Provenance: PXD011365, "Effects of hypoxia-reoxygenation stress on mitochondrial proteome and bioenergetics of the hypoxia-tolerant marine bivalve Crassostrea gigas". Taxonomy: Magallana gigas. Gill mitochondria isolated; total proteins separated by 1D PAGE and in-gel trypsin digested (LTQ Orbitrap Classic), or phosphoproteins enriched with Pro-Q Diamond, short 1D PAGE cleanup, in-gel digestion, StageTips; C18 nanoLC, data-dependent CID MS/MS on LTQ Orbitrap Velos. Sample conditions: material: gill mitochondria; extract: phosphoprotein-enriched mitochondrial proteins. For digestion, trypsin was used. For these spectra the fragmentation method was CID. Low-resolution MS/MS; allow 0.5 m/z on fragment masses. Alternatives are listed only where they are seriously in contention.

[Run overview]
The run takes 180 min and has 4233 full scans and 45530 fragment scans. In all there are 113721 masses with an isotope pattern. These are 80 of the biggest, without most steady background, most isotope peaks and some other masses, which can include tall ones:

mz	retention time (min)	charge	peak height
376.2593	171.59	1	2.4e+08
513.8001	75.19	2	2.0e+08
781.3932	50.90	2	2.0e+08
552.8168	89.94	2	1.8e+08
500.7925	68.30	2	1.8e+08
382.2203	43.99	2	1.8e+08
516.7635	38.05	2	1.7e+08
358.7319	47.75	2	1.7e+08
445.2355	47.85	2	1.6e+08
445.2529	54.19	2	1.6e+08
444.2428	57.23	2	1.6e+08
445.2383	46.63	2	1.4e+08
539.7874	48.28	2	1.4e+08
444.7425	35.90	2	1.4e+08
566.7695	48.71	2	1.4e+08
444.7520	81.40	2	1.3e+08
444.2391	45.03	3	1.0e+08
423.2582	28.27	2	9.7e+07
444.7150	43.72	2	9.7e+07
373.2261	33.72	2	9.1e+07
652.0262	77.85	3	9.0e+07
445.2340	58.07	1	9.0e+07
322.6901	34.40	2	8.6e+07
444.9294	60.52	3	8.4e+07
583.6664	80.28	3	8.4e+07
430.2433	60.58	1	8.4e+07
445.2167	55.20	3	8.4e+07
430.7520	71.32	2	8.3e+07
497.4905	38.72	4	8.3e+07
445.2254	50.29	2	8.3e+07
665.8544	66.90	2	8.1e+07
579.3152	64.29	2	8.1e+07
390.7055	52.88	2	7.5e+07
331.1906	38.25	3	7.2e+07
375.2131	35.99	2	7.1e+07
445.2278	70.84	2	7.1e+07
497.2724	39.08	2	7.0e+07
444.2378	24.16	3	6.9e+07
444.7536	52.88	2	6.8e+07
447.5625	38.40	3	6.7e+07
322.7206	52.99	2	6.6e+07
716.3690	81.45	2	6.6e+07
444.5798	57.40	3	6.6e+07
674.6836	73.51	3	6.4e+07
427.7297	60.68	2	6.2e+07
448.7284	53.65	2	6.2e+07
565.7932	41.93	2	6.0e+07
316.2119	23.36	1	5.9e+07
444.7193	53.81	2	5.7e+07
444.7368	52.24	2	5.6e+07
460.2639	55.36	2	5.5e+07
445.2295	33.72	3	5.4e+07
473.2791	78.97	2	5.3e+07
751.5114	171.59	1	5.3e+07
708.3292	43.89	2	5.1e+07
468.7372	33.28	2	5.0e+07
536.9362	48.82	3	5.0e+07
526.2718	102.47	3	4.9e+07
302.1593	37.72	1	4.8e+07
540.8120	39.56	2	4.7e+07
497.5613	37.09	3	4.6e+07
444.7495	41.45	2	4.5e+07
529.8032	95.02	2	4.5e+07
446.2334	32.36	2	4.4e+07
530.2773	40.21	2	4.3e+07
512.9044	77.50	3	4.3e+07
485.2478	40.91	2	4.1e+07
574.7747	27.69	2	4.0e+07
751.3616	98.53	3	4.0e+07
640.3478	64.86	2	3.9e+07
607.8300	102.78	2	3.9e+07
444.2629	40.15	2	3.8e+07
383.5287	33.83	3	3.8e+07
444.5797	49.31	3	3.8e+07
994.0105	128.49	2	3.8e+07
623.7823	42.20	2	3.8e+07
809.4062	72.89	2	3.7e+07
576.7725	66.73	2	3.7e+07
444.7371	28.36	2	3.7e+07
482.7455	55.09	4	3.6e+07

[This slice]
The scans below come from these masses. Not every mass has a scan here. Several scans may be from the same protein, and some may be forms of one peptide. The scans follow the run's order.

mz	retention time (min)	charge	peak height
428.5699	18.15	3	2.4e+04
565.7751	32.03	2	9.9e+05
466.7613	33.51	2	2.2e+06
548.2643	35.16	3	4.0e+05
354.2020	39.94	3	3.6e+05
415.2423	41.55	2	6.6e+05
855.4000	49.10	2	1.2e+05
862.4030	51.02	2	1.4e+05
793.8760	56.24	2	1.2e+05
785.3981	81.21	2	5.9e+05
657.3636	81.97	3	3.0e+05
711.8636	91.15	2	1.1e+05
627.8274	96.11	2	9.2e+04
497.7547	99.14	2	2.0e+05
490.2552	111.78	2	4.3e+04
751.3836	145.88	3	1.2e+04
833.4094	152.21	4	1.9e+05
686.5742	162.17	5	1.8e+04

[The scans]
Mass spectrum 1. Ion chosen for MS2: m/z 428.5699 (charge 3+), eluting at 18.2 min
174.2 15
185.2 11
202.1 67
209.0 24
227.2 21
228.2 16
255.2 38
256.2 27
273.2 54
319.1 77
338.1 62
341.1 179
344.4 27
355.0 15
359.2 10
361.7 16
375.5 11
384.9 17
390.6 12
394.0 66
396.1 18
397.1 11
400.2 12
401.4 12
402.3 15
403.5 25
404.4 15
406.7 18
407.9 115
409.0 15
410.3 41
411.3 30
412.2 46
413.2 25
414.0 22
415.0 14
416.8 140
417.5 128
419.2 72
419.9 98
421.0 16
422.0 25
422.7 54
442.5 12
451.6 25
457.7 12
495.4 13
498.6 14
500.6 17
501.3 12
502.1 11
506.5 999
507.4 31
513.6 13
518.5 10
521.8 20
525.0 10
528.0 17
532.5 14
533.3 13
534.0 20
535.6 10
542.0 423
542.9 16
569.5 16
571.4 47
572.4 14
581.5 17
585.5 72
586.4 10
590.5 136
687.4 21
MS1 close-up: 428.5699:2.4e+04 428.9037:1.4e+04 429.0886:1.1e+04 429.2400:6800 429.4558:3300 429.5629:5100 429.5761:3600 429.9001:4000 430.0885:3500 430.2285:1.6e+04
Best match: NSAPVKPSEGIGK
Assignment confidence: 99%
From: Caspase family p20 domain-containing protein (A0A8W8LBF6, Magallana gigas)
Peaks accounted for: y10^2 506.5; y11^2 542.0; y6 590.5; y12^2 585.5; b2 202.1; b3 273.2; b3-H2O 255.2; y7^2 344.4; y7 687.4

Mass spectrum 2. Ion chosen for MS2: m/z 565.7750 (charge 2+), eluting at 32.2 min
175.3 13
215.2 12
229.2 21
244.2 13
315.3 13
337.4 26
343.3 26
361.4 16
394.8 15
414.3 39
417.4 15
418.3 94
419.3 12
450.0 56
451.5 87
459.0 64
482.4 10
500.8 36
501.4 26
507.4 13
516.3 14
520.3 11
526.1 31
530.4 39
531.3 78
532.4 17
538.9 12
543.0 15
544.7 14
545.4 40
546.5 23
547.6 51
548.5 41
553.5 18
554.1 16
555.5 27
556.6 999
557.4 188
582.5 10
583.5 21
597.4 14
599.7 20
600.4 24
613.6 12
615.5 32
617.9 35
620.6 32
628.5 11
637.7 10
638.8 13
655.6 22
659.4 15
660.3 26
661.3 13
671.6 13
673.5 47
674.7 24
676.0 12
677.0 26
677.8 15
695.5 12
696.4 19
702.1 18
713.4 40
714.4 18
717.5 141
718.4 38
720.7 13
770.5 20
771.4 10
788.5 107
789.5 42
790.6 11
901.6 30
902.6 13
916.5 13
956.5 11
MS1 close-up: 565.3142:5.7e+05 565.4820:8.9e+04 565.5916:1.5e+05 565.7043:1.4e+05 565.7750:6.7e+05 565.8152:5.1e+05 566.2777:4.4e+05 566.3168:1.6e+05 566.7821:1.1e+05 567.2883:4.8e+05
Best match: VDQAGELGADR
Assignment confidence: 99%
From: 5-demethoxyubiquinone hydroxylase, mitochondrial (CGI_10008420, K1QQZ7, Magallana gigas)
Peaks accounted for: precursor-H2O^2 556.6; y7 717.5; y8 788.5; y4 418.3; y5 531.3; y9^2 459.0; y8 isotope 789.5; b7 713.4; b4 414.3; y7 isotope 718.4; y6 660.3; b6 600.4; b7 isotope 714.4; y5 isotope 532.4; y6 isotope 661.3; y4 isotope 419.3

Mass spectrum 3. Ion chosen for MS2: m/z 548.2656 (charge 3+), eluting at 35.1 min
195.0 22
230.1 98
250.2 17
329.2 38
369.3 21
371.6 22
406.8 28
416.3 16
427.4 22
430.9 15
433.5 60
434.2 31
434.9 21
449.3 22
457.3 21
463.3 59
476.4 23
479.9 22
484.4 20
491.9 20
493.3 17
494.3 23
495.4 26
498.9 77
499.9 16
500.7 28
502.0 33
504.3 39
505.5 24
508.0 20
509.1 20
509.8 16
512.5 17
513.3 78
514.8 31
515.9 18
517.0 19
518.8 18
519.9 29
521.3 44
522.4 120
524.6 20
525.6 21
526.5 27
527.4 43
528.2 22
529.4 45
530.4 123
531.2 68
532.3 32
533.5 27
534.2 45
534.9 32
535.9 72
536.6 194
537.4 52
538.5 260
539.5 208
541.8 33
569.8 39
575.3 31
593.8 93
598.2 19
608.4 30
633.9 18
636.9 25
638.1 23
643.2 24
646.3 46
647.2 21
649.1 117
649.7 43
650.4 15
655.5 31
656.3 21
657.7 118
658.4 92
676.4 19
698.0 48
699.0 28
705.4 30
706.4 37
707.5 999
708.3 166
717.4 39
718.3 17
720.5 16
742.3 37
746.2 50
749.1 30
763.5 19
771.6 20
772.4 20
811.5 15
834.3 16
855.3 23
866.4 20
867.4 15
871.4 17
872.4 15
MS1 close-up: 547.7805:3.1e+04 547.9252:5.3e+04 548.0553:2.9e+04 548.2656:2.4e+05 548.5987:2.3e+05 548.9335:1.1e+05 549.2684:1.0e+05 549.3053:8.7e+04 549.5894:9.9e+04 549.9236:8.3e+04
Best match: TQVQWEESGQHVSK
Assignment confidence: 99%
From: BolA-like protein 1 (A0A8W8JZ94, Magallana gigas)
Peaks accounted for: y12^2 707.5; y11^2 657.7; y11-H2O^2 649.1; b2 230.1; y10^2 593.8; b3 329.2; y7 742.3; b5 643.2; b4 457.3; b6 772.4

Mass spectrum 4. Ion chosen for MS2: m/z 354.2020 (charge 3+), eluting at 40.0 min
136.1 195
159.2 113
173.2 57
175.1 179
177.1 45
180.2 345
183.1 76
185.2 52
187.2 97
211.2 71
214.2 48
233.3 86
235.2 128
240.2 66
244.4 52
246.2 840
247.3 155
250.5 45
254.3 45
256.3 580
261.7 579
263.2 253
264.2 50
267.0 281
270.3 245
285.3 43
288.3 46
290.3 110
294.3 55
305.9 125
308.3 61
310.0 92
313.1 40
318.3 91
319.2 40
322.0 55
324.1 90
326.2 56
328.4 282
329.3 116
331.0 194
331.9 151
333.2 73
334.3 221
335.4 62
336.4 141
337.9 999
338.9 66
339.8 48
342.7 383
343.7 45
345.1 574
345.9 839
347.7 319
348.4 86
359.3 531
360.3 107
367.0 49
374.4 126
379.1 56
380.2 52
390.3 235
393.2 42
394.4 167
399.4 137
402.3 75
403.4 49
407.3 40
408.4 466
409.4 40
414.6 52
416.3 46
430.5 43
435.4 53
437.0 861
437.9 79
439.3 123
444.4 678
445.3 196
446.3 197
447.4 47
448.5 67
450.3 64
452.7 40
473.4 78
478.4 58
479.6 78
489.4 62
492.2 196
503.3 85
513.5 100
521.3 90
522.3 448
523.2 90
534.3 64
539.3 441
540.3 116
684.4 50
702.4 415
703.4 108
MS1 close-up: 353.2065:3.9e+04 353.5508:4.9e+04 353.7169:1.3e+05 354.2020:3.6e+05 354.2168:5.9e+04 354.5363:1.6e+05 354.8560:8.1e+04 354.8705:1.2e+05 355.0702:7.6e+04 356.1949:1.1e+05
Best match: DGRPLYIAR
Assignment confidence: 99%
From: Natterin-3 (A0A8W8MXF1, Magallana gigas)
Peaks accounted for: y2 246.2; y4^2 261.7; y3 359.3; b7^2 408.4; y4 522.3; b5 539.3; b6 702.4; y3^2 180.2; b5^2 270.3; immonium Y 136.1; y1 175.1; b7-H2O^2 399.4; b5 isotope 540.3; b6 isotope 703.4; y3 isotope 360.3; y5^2 318.3; b5-H2O 521.3; y4 isotope 523.2; precursor-H2O^3 348.4

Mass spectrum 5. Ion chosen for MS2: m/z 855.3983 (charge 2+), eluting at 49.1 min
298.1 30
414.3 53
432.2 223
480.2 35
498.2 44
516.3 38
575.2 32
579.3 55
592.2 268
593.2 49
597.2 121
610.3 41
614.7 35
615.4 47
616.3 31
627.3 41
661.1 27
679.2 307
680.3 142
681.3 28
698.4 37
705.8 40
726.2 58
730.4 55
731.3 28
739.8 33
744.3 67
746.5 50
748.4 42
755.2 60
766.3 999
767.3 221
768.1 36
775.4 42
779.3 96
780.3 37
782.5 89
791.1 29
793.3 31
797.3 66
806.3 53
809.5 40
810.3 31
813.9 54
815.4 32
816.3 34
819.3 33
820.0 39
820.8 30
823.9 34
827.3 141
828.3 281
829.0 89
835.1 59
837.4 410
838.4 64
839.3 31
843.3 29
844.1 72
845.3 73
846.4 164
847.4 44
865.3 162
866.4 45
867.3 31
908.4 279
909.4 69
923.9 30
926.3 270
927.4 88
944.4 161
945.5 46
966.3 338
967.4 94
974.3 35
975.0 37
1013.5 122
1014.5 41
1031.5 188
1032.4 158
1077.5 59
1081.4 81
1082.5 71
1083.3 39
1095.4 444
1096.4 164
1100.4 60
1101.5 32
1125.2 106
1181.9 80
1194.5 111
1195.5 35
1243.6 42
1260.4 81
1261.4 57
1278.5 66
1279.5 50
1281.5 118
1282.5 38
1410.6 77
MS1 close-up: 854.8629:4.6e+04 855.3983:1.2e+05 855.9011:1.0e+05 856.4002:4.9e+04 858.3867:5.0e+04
Best match: EAVESVETVSSC(cam)PTSK
Assignment confidence: 99%
From: Chitin-binding type-2 domain-containing protein (A0A8W8JGN3, Magallana gigas)
Peaks accounted for: y7 766.3; y10 1095.4; y9 966.3; y6 679.2; y5 592.2; y4 432.2; y7 isotope 767.3; b10 1031.5; y10 isotope 1096.4; precursor-H2O^2 846.4; y8 865.3; b9 944.4; y6 isotope 680.3; b8-H2O 827.3; b10-H2O 1013.5; b6-H2O 597.2; y12 1281.5; y11 1194.5; y9 isotope 967.4; y13 1410.6; b8 845.3; b7 744.3; b12 1278.5; b11-H2O 1100.4; y10-H2O 1077.5; b7-H2O 726.2; b12 isotope 1279.5; y5 isotope 593.2; b6 615.4; b9 isotope 945.5; y8 isotope 866.4; b5-H2O 498.2; b10-H2O isotope 1014.5; y13^2 705.8; b5 516.3; y12 isotope 1282.5; y11 isotope 1195.5; b11-H2O isotope 1101.5; y5-NH3 575.2

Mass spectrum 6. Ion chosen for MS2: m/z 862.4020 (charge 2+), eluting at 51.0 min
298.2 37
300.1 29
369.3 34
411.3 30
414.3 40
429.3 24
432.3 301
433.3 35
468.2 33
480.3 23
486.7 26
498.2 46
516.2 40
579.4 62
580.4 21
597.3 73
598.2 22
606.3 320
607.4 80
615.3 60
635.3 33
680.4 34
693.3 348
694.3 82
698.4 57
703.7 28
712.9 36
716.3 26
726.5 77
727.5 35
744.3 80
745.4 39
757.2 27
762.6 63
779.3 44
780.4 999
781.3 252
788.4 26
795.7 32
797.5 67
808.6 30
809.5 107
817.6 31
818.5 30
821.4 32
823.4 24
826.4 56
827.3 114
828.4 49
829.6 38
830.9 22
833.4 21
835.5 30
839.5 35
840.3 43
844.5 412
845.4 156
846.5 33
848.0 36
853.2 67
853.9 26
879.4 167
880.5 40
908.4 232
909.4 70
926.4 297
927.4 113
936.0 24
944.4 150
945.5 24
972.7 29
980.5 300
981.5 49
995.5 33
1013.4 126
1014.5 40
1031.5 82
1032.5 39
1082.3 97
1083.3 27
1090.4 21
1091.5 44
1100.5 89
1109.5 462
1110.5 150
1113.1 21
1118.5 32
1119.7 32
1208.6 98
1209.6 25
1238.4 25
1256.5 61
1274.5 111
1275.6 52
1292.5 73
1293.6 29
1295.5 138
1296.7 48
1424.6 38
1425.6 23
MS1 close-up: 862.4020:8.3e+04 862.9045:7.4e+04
Compared with scan 5, this peptide measures about 14.01 Da heavier. Shared peaks include that scan's b5, b6, b7, b9, b10 and y4. Shifted by that mass: that scan's b12 to 1292.5, y5 to 606.3, y6 to 693.3, y7 to 780.4, y8 to 879.4.
Best match: EAVESVETVSSC(pam)PTSK
Assignment confidence: 90%
From: Chitin-binding type-2 domain-containing protein (A0A8W8JGN3, Magallana gigas)
Peaks accounted for: y7 780.4; y10 1109.5; y6 693.3; y5 606.3; y4 432.3; y9 980.5; b9-H2O 926.4; y7 isotope 781.3; y8 879.4; b9 944.4; y10 isotope 1110.5; y12 1295.5; b10-H2O 1013.4; b8-H2O 827.3; b9-H2O isotope 927.4; b12-H2O 1274.5; y11 1208.6; b11-H2O 1100.5; b10 1031.5; y6 isotope 694.3; b7 744.3; y5 isotope 607.4; b12 1292.5; b6-H2O 597.3; b6 615.3; b12-H2O isotope 1275.6; b8-H2O isotope 828.4; y9 isotope 981.5; y12 isotope 1296.7; b5-H2O 498.2; y10-H2O 1091.5; b5 516.2; b10-H2O isotope 1014.5; y8 isotope 880.5; y4-H2O 414.3; b7 isotope 745.4; b10 isotope 1032.5; y13 1424.6; y4 isotope 433.3; b11 1118.5; b4-H2O 411.3; b12 isotope 1293.6; b3 300.1; a7 716.3; y11 isotope 1209.6; b9 isotope 945.5; b4 429.3; y13 isotope 1425.6; b6-H2O isotope 598.2

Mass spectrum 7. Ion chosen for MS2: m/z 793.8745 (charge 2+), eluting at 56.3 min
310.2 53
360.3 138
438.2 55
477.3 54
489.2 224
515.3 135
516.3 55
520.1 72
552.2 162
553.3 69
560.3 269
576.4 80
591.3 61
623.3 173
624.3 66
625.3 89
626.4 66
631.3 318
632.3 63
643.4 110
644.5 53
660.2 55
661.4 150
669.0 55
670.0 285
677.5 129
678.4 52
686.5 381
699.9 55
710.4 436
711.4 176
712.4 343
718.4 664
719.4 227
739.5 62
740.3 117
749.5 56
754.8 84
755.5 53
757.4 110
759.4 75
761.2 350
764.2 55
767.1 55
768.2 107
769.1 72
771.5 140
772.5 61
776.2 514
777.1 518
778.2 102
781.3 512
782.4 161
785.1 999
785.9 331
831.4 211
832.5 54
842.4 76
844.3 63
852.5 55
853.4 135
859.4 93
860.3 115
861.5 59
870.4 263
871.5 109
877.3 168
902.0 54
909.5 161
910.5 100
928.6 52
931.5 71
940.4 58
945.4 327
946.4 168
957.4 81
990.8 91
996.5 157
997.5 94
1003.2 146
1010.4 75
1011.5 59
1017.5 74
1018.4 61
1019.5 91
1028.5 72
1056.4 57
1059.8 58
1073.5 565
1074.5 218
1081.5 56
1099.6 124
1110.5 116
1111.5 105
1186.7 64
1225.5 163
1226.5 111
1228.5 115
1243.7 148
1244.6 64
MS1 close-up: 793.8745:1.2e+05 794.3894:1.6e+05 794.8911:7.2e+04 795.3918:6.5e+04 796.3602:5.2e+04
Best match: FTIDNSQASANQYK
Assignment confidence: 99%
From: GH3 domain-containing protein (CGI_10009220, K1QCJ4, Magallana gigas)
Peaks accounted for: precursor-H2O^2 785.1; y7 781.3; y6 710.4; y12^2 670.0; y6 isotope 711.4; y5 623.3; b8 877.3; y11 1225.5; y4 552.2; y7 isotope 782.4; y8 909.5; y9 996.5; y10 1110.5; b8-NH3 860.3; y11 isotope 1226.5; y8 isotope 910.5; y9 isotope 997.5; b8-H2O 859.4; b10-H2O 1017.5; y4 isotope 553.3; y5 isotope 624.3; b5 591.3; b8-NH3 isotope 861.5; y7-NH3 764.2; y3 438.2; b6-H2O 660.2; b4 477.3; y2 310.2

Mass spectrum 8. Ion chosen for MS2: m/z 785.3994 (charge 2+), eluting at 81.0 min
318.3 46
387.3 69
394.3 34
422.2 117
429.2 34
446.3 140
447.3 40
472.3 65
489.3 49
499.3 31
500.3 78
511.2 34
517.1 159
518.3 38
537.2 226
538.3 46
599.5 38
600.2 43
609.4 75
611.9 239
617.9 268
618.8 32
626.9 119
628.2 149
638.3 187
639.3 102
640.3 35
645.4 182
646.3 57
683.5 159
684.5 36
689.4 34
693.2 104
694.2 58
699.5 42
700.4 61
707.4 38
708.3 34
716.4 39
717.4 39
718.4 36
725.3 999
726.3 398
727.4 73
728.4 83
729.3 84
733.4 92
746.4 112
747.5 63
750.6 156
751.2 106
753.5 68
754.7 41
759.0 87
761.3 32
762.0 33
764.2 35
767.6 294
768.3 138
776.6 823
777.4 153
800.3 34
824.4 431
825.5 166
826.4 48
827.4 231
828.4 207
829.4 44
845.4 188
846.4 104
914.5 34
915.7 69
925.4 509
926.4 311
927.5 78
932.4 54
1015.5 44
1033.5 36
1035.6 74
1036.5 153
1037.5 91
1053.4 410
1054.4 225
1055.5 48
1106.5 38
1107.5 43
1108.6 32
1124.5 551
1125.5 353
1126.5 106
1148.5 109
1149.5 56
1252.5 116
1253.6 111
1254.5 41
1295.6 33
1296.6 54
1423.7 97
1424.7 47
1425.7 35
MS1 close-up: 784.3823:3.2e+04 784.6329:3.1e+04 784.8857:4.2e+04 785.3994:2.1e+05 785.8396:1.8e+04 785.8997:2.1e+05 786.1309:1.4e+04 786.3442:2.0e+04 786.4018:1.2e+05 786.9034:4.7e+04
Best match: FGIQAQTVSTN(deam)FQK
Assignment confidence: 99%
From: Proteasome subunit beta (A0A8W8MB27, Magallana gigas)
Peaks accounted for: y6 725.3; precursor-H2O^2 776.6; y10 1124.5; y8 925.4; y7 824.4; y9 1053.4; y6 isotope 726.3; y10 isotope 1125.5; y8 isotope 926.4; b8-H2O 827.4; y4 537.2; y9 isotope 1054.4; b8 845.4; y5 638.3; b6 645.4; y7 isotope 825.5; b5 517.1; y12^2 683.5; y9-NH3 1036.5; b6-NH3 628.2; b4 446.3; y11^2 626.9; y3 422.2; y11 1252.5; b7 746.4; y11 isotope 1253.6; b11 1148.5; b8 isotope 846.4; y5 isotope 639.3; b13 1423.7; y9-NH3 isotope 1037.5; b7-NH3 729.3; b7-H2O 728.4; b5-NH3 500.3; b7 isotope 747.5; b6 isotope 646.3; b11 isotope 1149.5; b9 932.4; a5 489.3; b13 isotope 1424.7; y4 isotope 538.3; b3 318.3; b10-H2O 1015.5; y10-NH3 1107.5; b4 isotope 447.3; y6-H2O 707.4; b5 isotope 518.3; y10-H2O 1106.5; b10 1033.5; b4-NH3 429.2; b9-H2O 914.5; b12 1295.6; y10-NH3 isotope 1108.6; b5-H2O 499.3

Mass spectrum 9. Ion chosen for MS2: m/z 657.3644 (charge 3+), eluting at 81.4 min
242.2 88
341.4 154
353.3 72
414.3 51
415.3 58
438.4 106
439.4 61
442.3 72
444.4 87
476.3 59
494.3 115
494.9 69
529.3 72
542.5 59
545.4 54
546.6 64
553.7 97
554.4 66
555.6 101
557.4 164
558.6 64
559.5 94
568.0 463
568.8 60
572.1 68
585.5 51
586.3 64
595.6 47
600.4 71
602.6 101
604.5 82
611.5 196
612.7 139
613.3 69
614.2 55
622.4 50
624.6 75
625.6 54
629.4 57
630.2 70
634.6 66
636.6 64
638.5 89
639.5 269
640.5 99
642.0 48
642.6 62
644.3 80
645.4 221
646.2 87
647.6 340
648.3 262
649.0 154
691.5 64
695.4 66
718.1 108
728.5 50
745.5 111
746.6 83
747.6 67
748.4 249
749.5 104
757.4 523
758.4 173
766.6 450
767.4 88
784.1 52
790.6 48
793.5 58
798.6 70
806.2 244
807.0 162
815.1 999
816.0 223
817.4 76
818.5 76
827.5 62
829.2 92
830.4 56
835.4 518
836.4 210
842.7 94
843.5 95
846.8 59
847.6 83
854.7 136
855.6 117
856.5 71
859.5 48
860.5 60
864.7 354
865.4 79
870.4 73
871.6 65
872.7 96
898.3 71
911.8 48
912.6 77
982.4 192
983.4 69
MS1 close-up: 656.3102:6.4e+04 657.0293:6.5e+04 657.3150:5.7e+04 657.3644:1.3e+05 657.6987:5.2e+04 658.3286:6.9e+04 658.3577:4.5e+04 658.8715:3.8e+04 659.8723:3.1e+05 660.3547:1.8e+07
Best match: no confident match

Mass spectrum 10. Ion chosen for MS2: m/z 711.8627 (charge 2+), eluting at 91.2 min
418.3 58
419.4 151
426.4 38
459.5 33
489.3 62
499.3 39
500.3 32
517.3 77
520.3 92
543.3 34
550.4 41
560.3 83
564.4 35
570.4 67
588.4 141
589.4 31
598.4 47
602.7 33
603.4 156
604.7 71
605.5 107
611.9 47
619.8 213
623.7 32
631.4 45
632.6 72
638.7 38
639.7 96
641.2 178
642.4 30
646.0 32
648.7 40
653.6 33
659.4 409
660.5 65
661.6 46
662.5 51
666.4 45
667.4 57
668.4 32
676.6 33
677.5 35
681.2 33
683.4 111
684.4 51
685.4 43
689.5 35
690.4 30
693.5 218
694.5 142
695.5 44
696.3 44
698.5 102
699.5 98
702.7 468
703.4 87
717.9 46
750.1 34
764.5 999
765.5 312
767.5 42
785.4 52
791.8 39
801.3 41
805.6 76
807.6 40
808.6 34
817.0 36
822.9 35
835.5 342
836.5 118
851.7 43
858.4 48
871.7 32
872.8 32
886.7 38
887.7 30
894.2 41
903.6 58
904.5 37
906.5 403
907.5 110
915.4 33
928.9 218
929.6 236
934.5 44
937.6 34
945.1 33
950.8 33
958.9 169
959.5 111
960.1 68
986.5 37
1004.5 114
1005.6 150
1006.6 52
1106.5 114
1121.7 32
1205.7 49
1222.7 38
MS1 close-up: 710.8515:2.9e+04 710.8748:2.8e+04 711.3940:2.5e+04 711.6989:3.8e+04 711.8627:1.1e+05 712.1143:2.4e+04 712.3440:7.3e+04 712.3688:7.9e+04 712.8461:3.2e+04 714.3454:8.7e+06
Best match: VTGC(cam)VAAPFTPFR
Assignment confidence: 99%
From: N-acetylneuraminate lyase (A0A8W8HTH2, Magallana gigas)
Peaks accounted for: y6 764.5; precursor-H2O^2 702.7; b7 659.4; y8 906.5; y7 835.5; y6 isotope 765.5; y3 419.4; y9 1005.6; b6 588.4; y7 isotope 836.5; b10 1004.5; y8 isotope 907.5; y4 520.3; b5 517.3; b6-H2O 570.4; b7 isotope 660.5; a5 489.3; b9 903.6; y5 667.4; y9 isotope 1006.6; b5-H2O 499.3; y11 1222.7; b9 isotope 904.5; y5 isotope 668.4; b6 isotope 589.4

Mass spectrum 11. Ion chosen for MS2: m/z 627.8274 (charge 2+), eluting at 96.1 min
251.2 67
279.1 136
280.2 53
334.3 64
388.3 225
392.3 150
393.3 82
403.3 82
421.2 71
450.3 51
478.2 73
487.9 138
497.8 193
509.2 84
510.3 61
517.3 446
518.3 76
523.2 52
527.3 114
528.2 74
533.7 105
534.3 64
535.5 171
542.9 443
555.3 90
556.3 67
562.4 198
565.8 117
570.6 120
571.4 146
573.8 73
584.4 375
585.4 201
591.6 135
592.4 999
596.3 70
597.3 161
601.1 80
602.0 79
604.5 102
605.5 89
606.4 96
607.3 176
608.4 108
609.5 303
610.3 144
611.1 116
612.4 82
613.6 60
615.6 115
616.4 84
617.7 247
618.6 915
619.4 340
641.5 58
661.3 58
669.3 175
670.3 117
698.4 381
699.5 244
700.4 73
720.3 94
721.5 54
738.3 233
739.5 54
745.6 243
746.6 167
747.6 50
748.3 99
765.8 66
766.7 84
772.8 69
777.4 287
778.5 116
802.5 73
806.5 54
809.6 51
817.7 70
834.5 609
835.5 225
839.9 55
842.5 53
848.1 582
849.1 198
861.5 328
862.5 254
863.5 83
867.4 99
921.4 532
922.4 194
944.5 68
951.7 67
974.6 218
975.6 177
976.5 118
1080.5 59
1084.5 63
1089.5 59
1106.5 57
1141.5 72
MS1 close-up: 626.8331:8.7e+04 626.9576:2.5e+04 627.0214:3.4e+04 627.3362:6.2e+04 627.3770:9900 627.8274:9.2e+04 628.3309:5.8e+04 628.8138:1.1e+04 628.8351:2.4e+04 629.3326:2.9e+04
Best match: LGYSGFLENVR
Assignment confidence: 99%
From: Uncharacterized protein (A0A8W8JJG1, Magallana gigas)
Peaks accounted for: precursor-H2O^2 618.6; y7 834.5; y8 921.4; y4 517.3; y9^2 542.9; y6 777.4; b7 738.3; y7 isotope 835.5; y3 388.3; y8 isotope 922.4; b6-H2O 607.3; a6 597.3; y10^2 571.4; y6 isotope 778.5; b8 867.4; b7-H2O 720.3; b4-H2O 403.3; y4 isotope 518.3; b5 478.2; y10 1141.5; b4 421.2; b3 334.3; y9 1084.5; b10 1080.5; b7-H2O isotope 721.5

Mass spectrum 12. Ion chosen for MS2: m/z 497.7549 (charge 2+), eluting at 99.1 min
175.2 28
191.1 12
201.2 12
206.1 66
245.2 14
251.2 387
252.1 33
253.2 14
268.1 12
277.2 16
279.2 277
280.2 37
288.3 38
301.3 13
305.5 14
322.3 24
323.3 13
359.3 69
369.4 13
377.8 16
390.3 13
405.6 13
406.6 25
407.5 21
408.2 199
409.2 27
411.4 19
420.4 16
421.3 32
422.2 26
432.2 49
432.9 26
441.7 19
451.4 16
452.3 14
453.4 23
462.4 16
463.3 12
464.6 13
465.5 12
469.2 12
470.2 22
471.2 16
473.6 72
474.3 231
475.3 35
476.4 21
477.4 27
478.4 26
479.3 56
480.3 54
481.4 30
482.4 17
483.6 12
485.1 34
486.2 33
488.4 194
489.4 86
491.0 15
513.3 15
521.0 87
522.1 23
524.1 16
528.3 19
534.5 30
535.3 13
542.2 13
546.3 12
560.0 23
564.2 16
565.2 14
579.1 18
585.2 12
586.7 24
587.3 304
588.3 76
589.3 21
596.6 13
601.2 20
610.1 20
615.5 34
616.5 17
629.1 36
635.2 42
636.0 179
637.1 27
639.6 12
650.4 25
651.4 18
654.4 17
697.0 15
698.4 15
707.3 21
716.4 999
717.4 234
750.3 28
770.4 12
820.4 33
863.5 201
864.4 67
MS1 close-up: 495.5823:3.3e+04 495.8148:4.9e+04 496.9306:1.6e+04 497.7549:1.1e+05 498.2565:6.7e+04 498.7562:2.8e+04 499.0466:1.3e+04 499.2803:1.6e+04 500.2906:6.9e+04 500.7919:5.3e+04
Best match: MFELDAIR
Assignment confidence: 99%
From: N-acetylneuraminate lyase (A0A8W8HTH2, Magallana gigas)
Peaks accounted for: y6 716.4; a2 251.2; y5 587.3; b2 279.2; y6 isotope 717.4; y4 474.3; y7 863.5; b3 408.2; y5 isotope 588.3; y3 359.3; y7 isotope 864.4; y7^2 432.2; y2 288.3; y4 isotope 475.3; b7 820.4; y1 175.2; b3 isotope 409.2; b6 707.3

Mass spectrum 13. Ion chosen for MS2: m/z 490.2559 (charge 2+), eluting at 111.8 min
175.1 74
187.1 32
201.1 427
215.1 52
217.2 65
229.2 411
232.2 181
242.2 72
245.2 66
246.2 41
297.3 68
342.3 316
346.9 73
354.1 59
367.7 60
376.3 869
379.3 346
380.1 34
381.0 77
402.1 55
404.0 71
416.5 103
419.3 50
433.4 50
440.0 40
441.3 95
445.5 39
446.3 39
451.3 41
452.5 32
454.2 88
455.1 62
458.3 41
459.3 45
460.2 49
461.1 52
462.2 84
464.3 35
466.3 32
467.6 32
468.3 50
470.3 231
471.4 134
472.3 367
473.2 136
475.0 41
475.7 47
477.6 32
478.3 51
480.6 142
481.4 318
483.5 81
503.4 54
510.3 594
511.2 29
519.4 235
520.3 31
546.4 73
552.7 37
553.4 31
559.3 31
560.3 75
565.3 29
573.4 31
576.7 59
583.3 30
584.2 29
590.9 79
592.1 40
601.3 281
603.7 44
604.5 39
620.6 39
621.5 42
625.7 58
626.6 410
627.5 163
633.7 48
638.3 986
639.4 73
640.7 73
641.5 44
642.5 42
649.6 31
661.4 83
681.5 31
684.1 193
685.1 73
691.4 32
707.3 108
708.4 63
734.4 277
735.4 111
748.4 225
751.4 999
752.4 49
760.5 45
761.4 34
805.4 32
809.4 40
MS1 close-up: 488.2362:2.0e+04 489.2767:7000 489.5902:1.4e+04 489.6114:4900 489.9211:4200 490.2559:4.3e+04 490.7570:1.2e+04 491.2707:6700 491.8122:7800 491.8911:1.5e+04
Best match: DIIQMFGR
Assignment confidence: 99%
From: Caspase family p20 domain-containing protein (A0A8W8LBF6, Magallana gigas)
Peaks accounted for: y6 751.4; y5 638.3; y6^2 376.3; y4 510.3; a2 201.1; b2 229.2; y3 379.3; precursor-H2O^2 481.4; b3 342.3; b5 601.3; y6-NH3 734.4; b4 470.3; b6 748.4; y2 232.2; y6-NH3 isotope 735.4; y1 175.1; y5 isotope 639.4; y2-NH3 215.1; y6 isotope 752.4; b7 805.4; y4 isotope 511.2

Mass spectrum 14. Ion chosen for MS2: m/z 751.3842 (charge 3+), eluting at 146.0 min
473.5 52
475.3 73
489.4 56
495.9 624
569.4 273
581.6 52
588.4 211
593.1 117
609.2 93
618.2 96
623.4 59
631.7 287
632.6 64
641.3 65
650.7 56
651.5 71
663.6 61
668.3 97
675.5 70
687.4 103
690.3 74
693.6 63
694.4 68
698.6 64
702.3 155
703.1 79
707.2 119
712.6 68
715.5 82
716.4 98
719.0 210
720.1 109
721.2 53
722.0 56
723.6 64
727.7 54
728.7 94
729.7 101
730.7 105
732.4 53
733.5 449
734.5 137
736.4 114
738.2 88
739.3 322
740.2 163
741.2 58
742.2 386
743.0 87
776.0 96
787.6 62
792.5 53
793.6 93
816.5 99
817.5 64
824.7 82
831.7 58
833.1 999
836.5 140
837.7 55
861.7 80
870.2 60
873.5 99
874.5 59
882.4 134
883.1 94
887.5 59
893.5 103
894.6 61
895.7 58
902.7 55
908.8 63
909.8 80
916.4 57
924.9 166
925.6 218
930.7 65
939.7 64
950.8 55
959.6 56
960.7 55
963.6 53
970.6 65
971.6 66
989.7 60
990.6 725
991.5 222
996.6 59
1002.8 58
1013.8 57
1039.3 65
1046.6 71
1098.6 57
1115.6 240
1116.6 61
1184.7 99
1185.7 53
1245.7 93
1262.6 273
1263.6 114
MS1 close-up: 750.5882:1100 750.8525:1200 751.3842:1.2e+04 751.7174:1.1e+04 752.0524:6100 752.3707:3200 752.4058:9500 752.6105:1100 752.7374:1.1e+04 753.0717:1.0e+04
Best match: IDFLVNNGGGQFPGPASSFSLK
Assignment confidence: 99%
From: Peroxisomal trans-2-enoyl-CoA reductase (A0A8W8MZC4, Magallana gigas)
Peaks accounted for: y17^2 833.1; y10 990.6; y10^2 495.9; y7 739.3; b12 1262.6; y11^2 569.4; b11 1115.6; y10 isotope 991.5; b5 588.4; y15^2 719.0; y7 isotope 740.2; b6 702.3; y8 or b17^2 836.5; y18^2 882.4; b12 isotope 1263.6; y9 893.5; b7 816.5; b8 or y18-H2O^2 873.5; y6 668.3; y16^2 776.0; y14^2 690.3; b7 isotope 817.5; y9 isotope 894.6; b11 isotope 1116.6; b4 489.4

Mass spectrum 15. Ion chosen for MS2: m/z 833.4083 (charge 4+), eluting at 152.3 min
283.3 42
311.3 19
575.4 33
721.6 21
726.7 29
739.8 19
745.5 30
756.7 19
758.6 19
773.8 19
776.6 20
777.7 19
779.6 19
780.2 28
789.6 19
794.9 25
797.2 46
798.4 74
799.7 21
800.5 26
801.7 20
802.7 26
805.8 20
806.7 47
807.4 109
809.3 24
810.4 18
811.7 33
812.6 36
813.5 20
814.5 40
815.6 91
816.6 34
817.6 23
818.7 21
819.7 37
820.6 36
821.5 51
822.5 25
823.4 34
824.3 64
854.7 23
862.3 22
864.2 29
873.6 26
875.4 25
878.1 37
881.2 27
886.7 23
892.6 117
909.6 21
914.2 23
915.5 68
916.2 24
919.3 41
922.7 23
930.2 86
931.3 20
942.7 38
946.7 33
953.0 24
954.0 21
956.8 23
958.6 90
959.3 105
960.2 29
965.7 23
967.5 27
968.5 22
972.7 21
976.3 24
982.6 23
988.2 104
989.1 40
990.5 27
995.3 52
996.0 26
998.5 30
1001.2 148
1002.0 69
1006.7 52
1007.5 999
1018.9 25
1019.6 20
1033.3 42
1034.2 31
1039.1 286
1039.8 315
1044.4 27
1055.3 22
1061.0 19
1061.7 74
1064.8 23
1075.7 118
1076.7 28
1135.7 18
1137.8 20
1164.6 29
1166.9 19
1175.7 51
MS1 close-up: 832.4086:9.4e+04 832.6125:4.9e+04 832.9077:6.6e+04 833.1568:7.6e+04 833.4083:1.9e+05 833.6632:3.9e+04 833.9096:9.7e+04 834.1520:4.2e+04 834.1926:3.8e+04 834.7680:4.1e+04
Best match: no peptide assigned

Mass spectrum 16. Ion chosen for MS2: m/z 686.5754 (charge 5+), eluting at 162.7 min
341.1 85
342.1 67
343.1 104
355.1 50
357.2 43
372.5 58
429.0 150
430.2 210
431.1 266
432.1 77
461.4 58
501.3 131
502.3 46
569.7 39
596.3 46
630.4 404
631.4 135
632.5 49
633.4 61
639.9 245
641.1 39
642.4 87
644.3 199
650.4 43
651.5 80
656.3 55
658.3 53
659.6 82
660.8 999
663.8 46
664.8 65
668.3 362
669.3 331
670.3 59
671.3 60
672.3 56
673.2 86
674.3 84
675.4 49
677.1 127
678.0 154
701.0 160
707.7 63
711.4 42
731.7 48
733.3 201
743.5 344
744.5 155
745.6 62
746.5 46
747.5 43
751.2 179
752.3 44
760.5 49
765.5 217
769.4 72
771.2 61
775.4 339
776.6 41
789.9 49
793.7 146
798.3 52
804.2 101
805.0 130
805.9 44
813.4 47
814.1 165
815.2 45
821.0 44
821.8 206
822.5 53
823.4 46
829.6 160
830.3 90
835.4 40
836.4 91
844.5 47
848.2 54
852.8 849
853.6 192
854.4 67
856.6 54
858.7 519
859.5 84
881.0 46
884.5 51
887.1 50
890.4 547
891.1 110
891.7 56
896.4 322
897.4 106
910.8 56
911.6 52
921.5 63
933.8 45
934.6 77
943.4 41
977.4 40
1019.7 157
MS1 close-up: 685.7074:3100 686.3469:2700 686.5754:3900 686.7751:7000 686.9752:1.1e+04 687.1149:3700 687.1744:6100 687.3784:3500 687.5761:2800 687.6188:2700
Best match: not identified

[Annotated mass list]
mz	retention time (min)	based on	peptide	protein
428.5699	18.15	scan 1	NSAPVKPSEGIGK	Caspase family p20 domain-containing protein (A0A8W8LBF6)
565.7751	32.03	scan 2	VDQAGELGADR	5-demethoxyubiquinone hydroxylase, mitochondrial (K1QQZ7)
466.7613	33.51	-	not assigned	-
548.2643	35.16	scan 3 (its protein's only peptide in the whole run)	TQVQWEESGQHVSK	BolA-like protein 1 (A0A8W8JZ94) (rests on one peptide)
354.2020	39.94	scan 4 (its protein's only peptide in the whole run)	DGRPLYIAR	Natterin-3 (A0A8W8MXF1) (rests on one peptide)
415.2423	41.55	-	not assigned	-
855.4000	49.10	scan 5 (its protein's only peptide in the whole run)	EAVESVETVSSC(cam)PTSK	Chitin-binding type-2 domain-containing protein (A0A8W8JGN3) (rests on one peptide)
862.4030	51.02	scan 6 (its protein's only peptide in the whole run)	EAVESVETVSSC(pam)PTSK	Chitin-binding type-2 domain-containing protein (A0A8W8JGN3) (rests on one peptide)
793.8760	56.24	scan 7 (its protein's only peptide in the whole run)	FTIDNSQASANQYK	GH3 domain-containing protein (K1QCJ4) (rests on one peptide)
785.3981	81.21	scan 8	FGIQAQTVSTN(deam)FQK	Proteasome subunit beta (A0A8W8MB27)
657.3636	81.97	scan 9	not assigned	-
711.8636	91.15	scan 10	VTGC(cam)VAAPFTPFR	N-acetylneuraminate lyase (A0A8W8HTH2)
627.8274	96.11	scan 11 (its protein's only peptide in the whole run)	LGYSGFLENVR	Uncharacterized protein (A0A8W8JJG1) (rests on one peptide)
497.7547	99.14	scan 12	MFELDAIR	N-acetylneuraminate lyase (A0A8W8HTH2)
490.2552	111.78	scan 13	DIIQMFGR	Caspase family p20 domain-containing protein (A0A8W8LBF6)
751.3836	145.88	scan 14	IDFLVNNGGGQFPGPASSFSLK	Peroxisomal trans-2-enoyl-CoA reductase (A0A8W8MZC4)
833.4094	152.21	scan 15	not assigned	-
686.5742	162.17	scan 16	not assigned	-

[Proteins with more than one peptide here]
- Scans 1 and 13: 2 peptides of Caspase family p20 domain-containing protein (A0A8W8LBF6, Magallana gigas). These scans cover residues 353-365 and 388-395 of its 682 residues.
- Scans 10 and 12: 2 peptides of N-acetylneuraminate lyase (A0A8W8HTH2, Magallana gigas). These scans cover residues 38-50 and 274-281 of its 332 residues.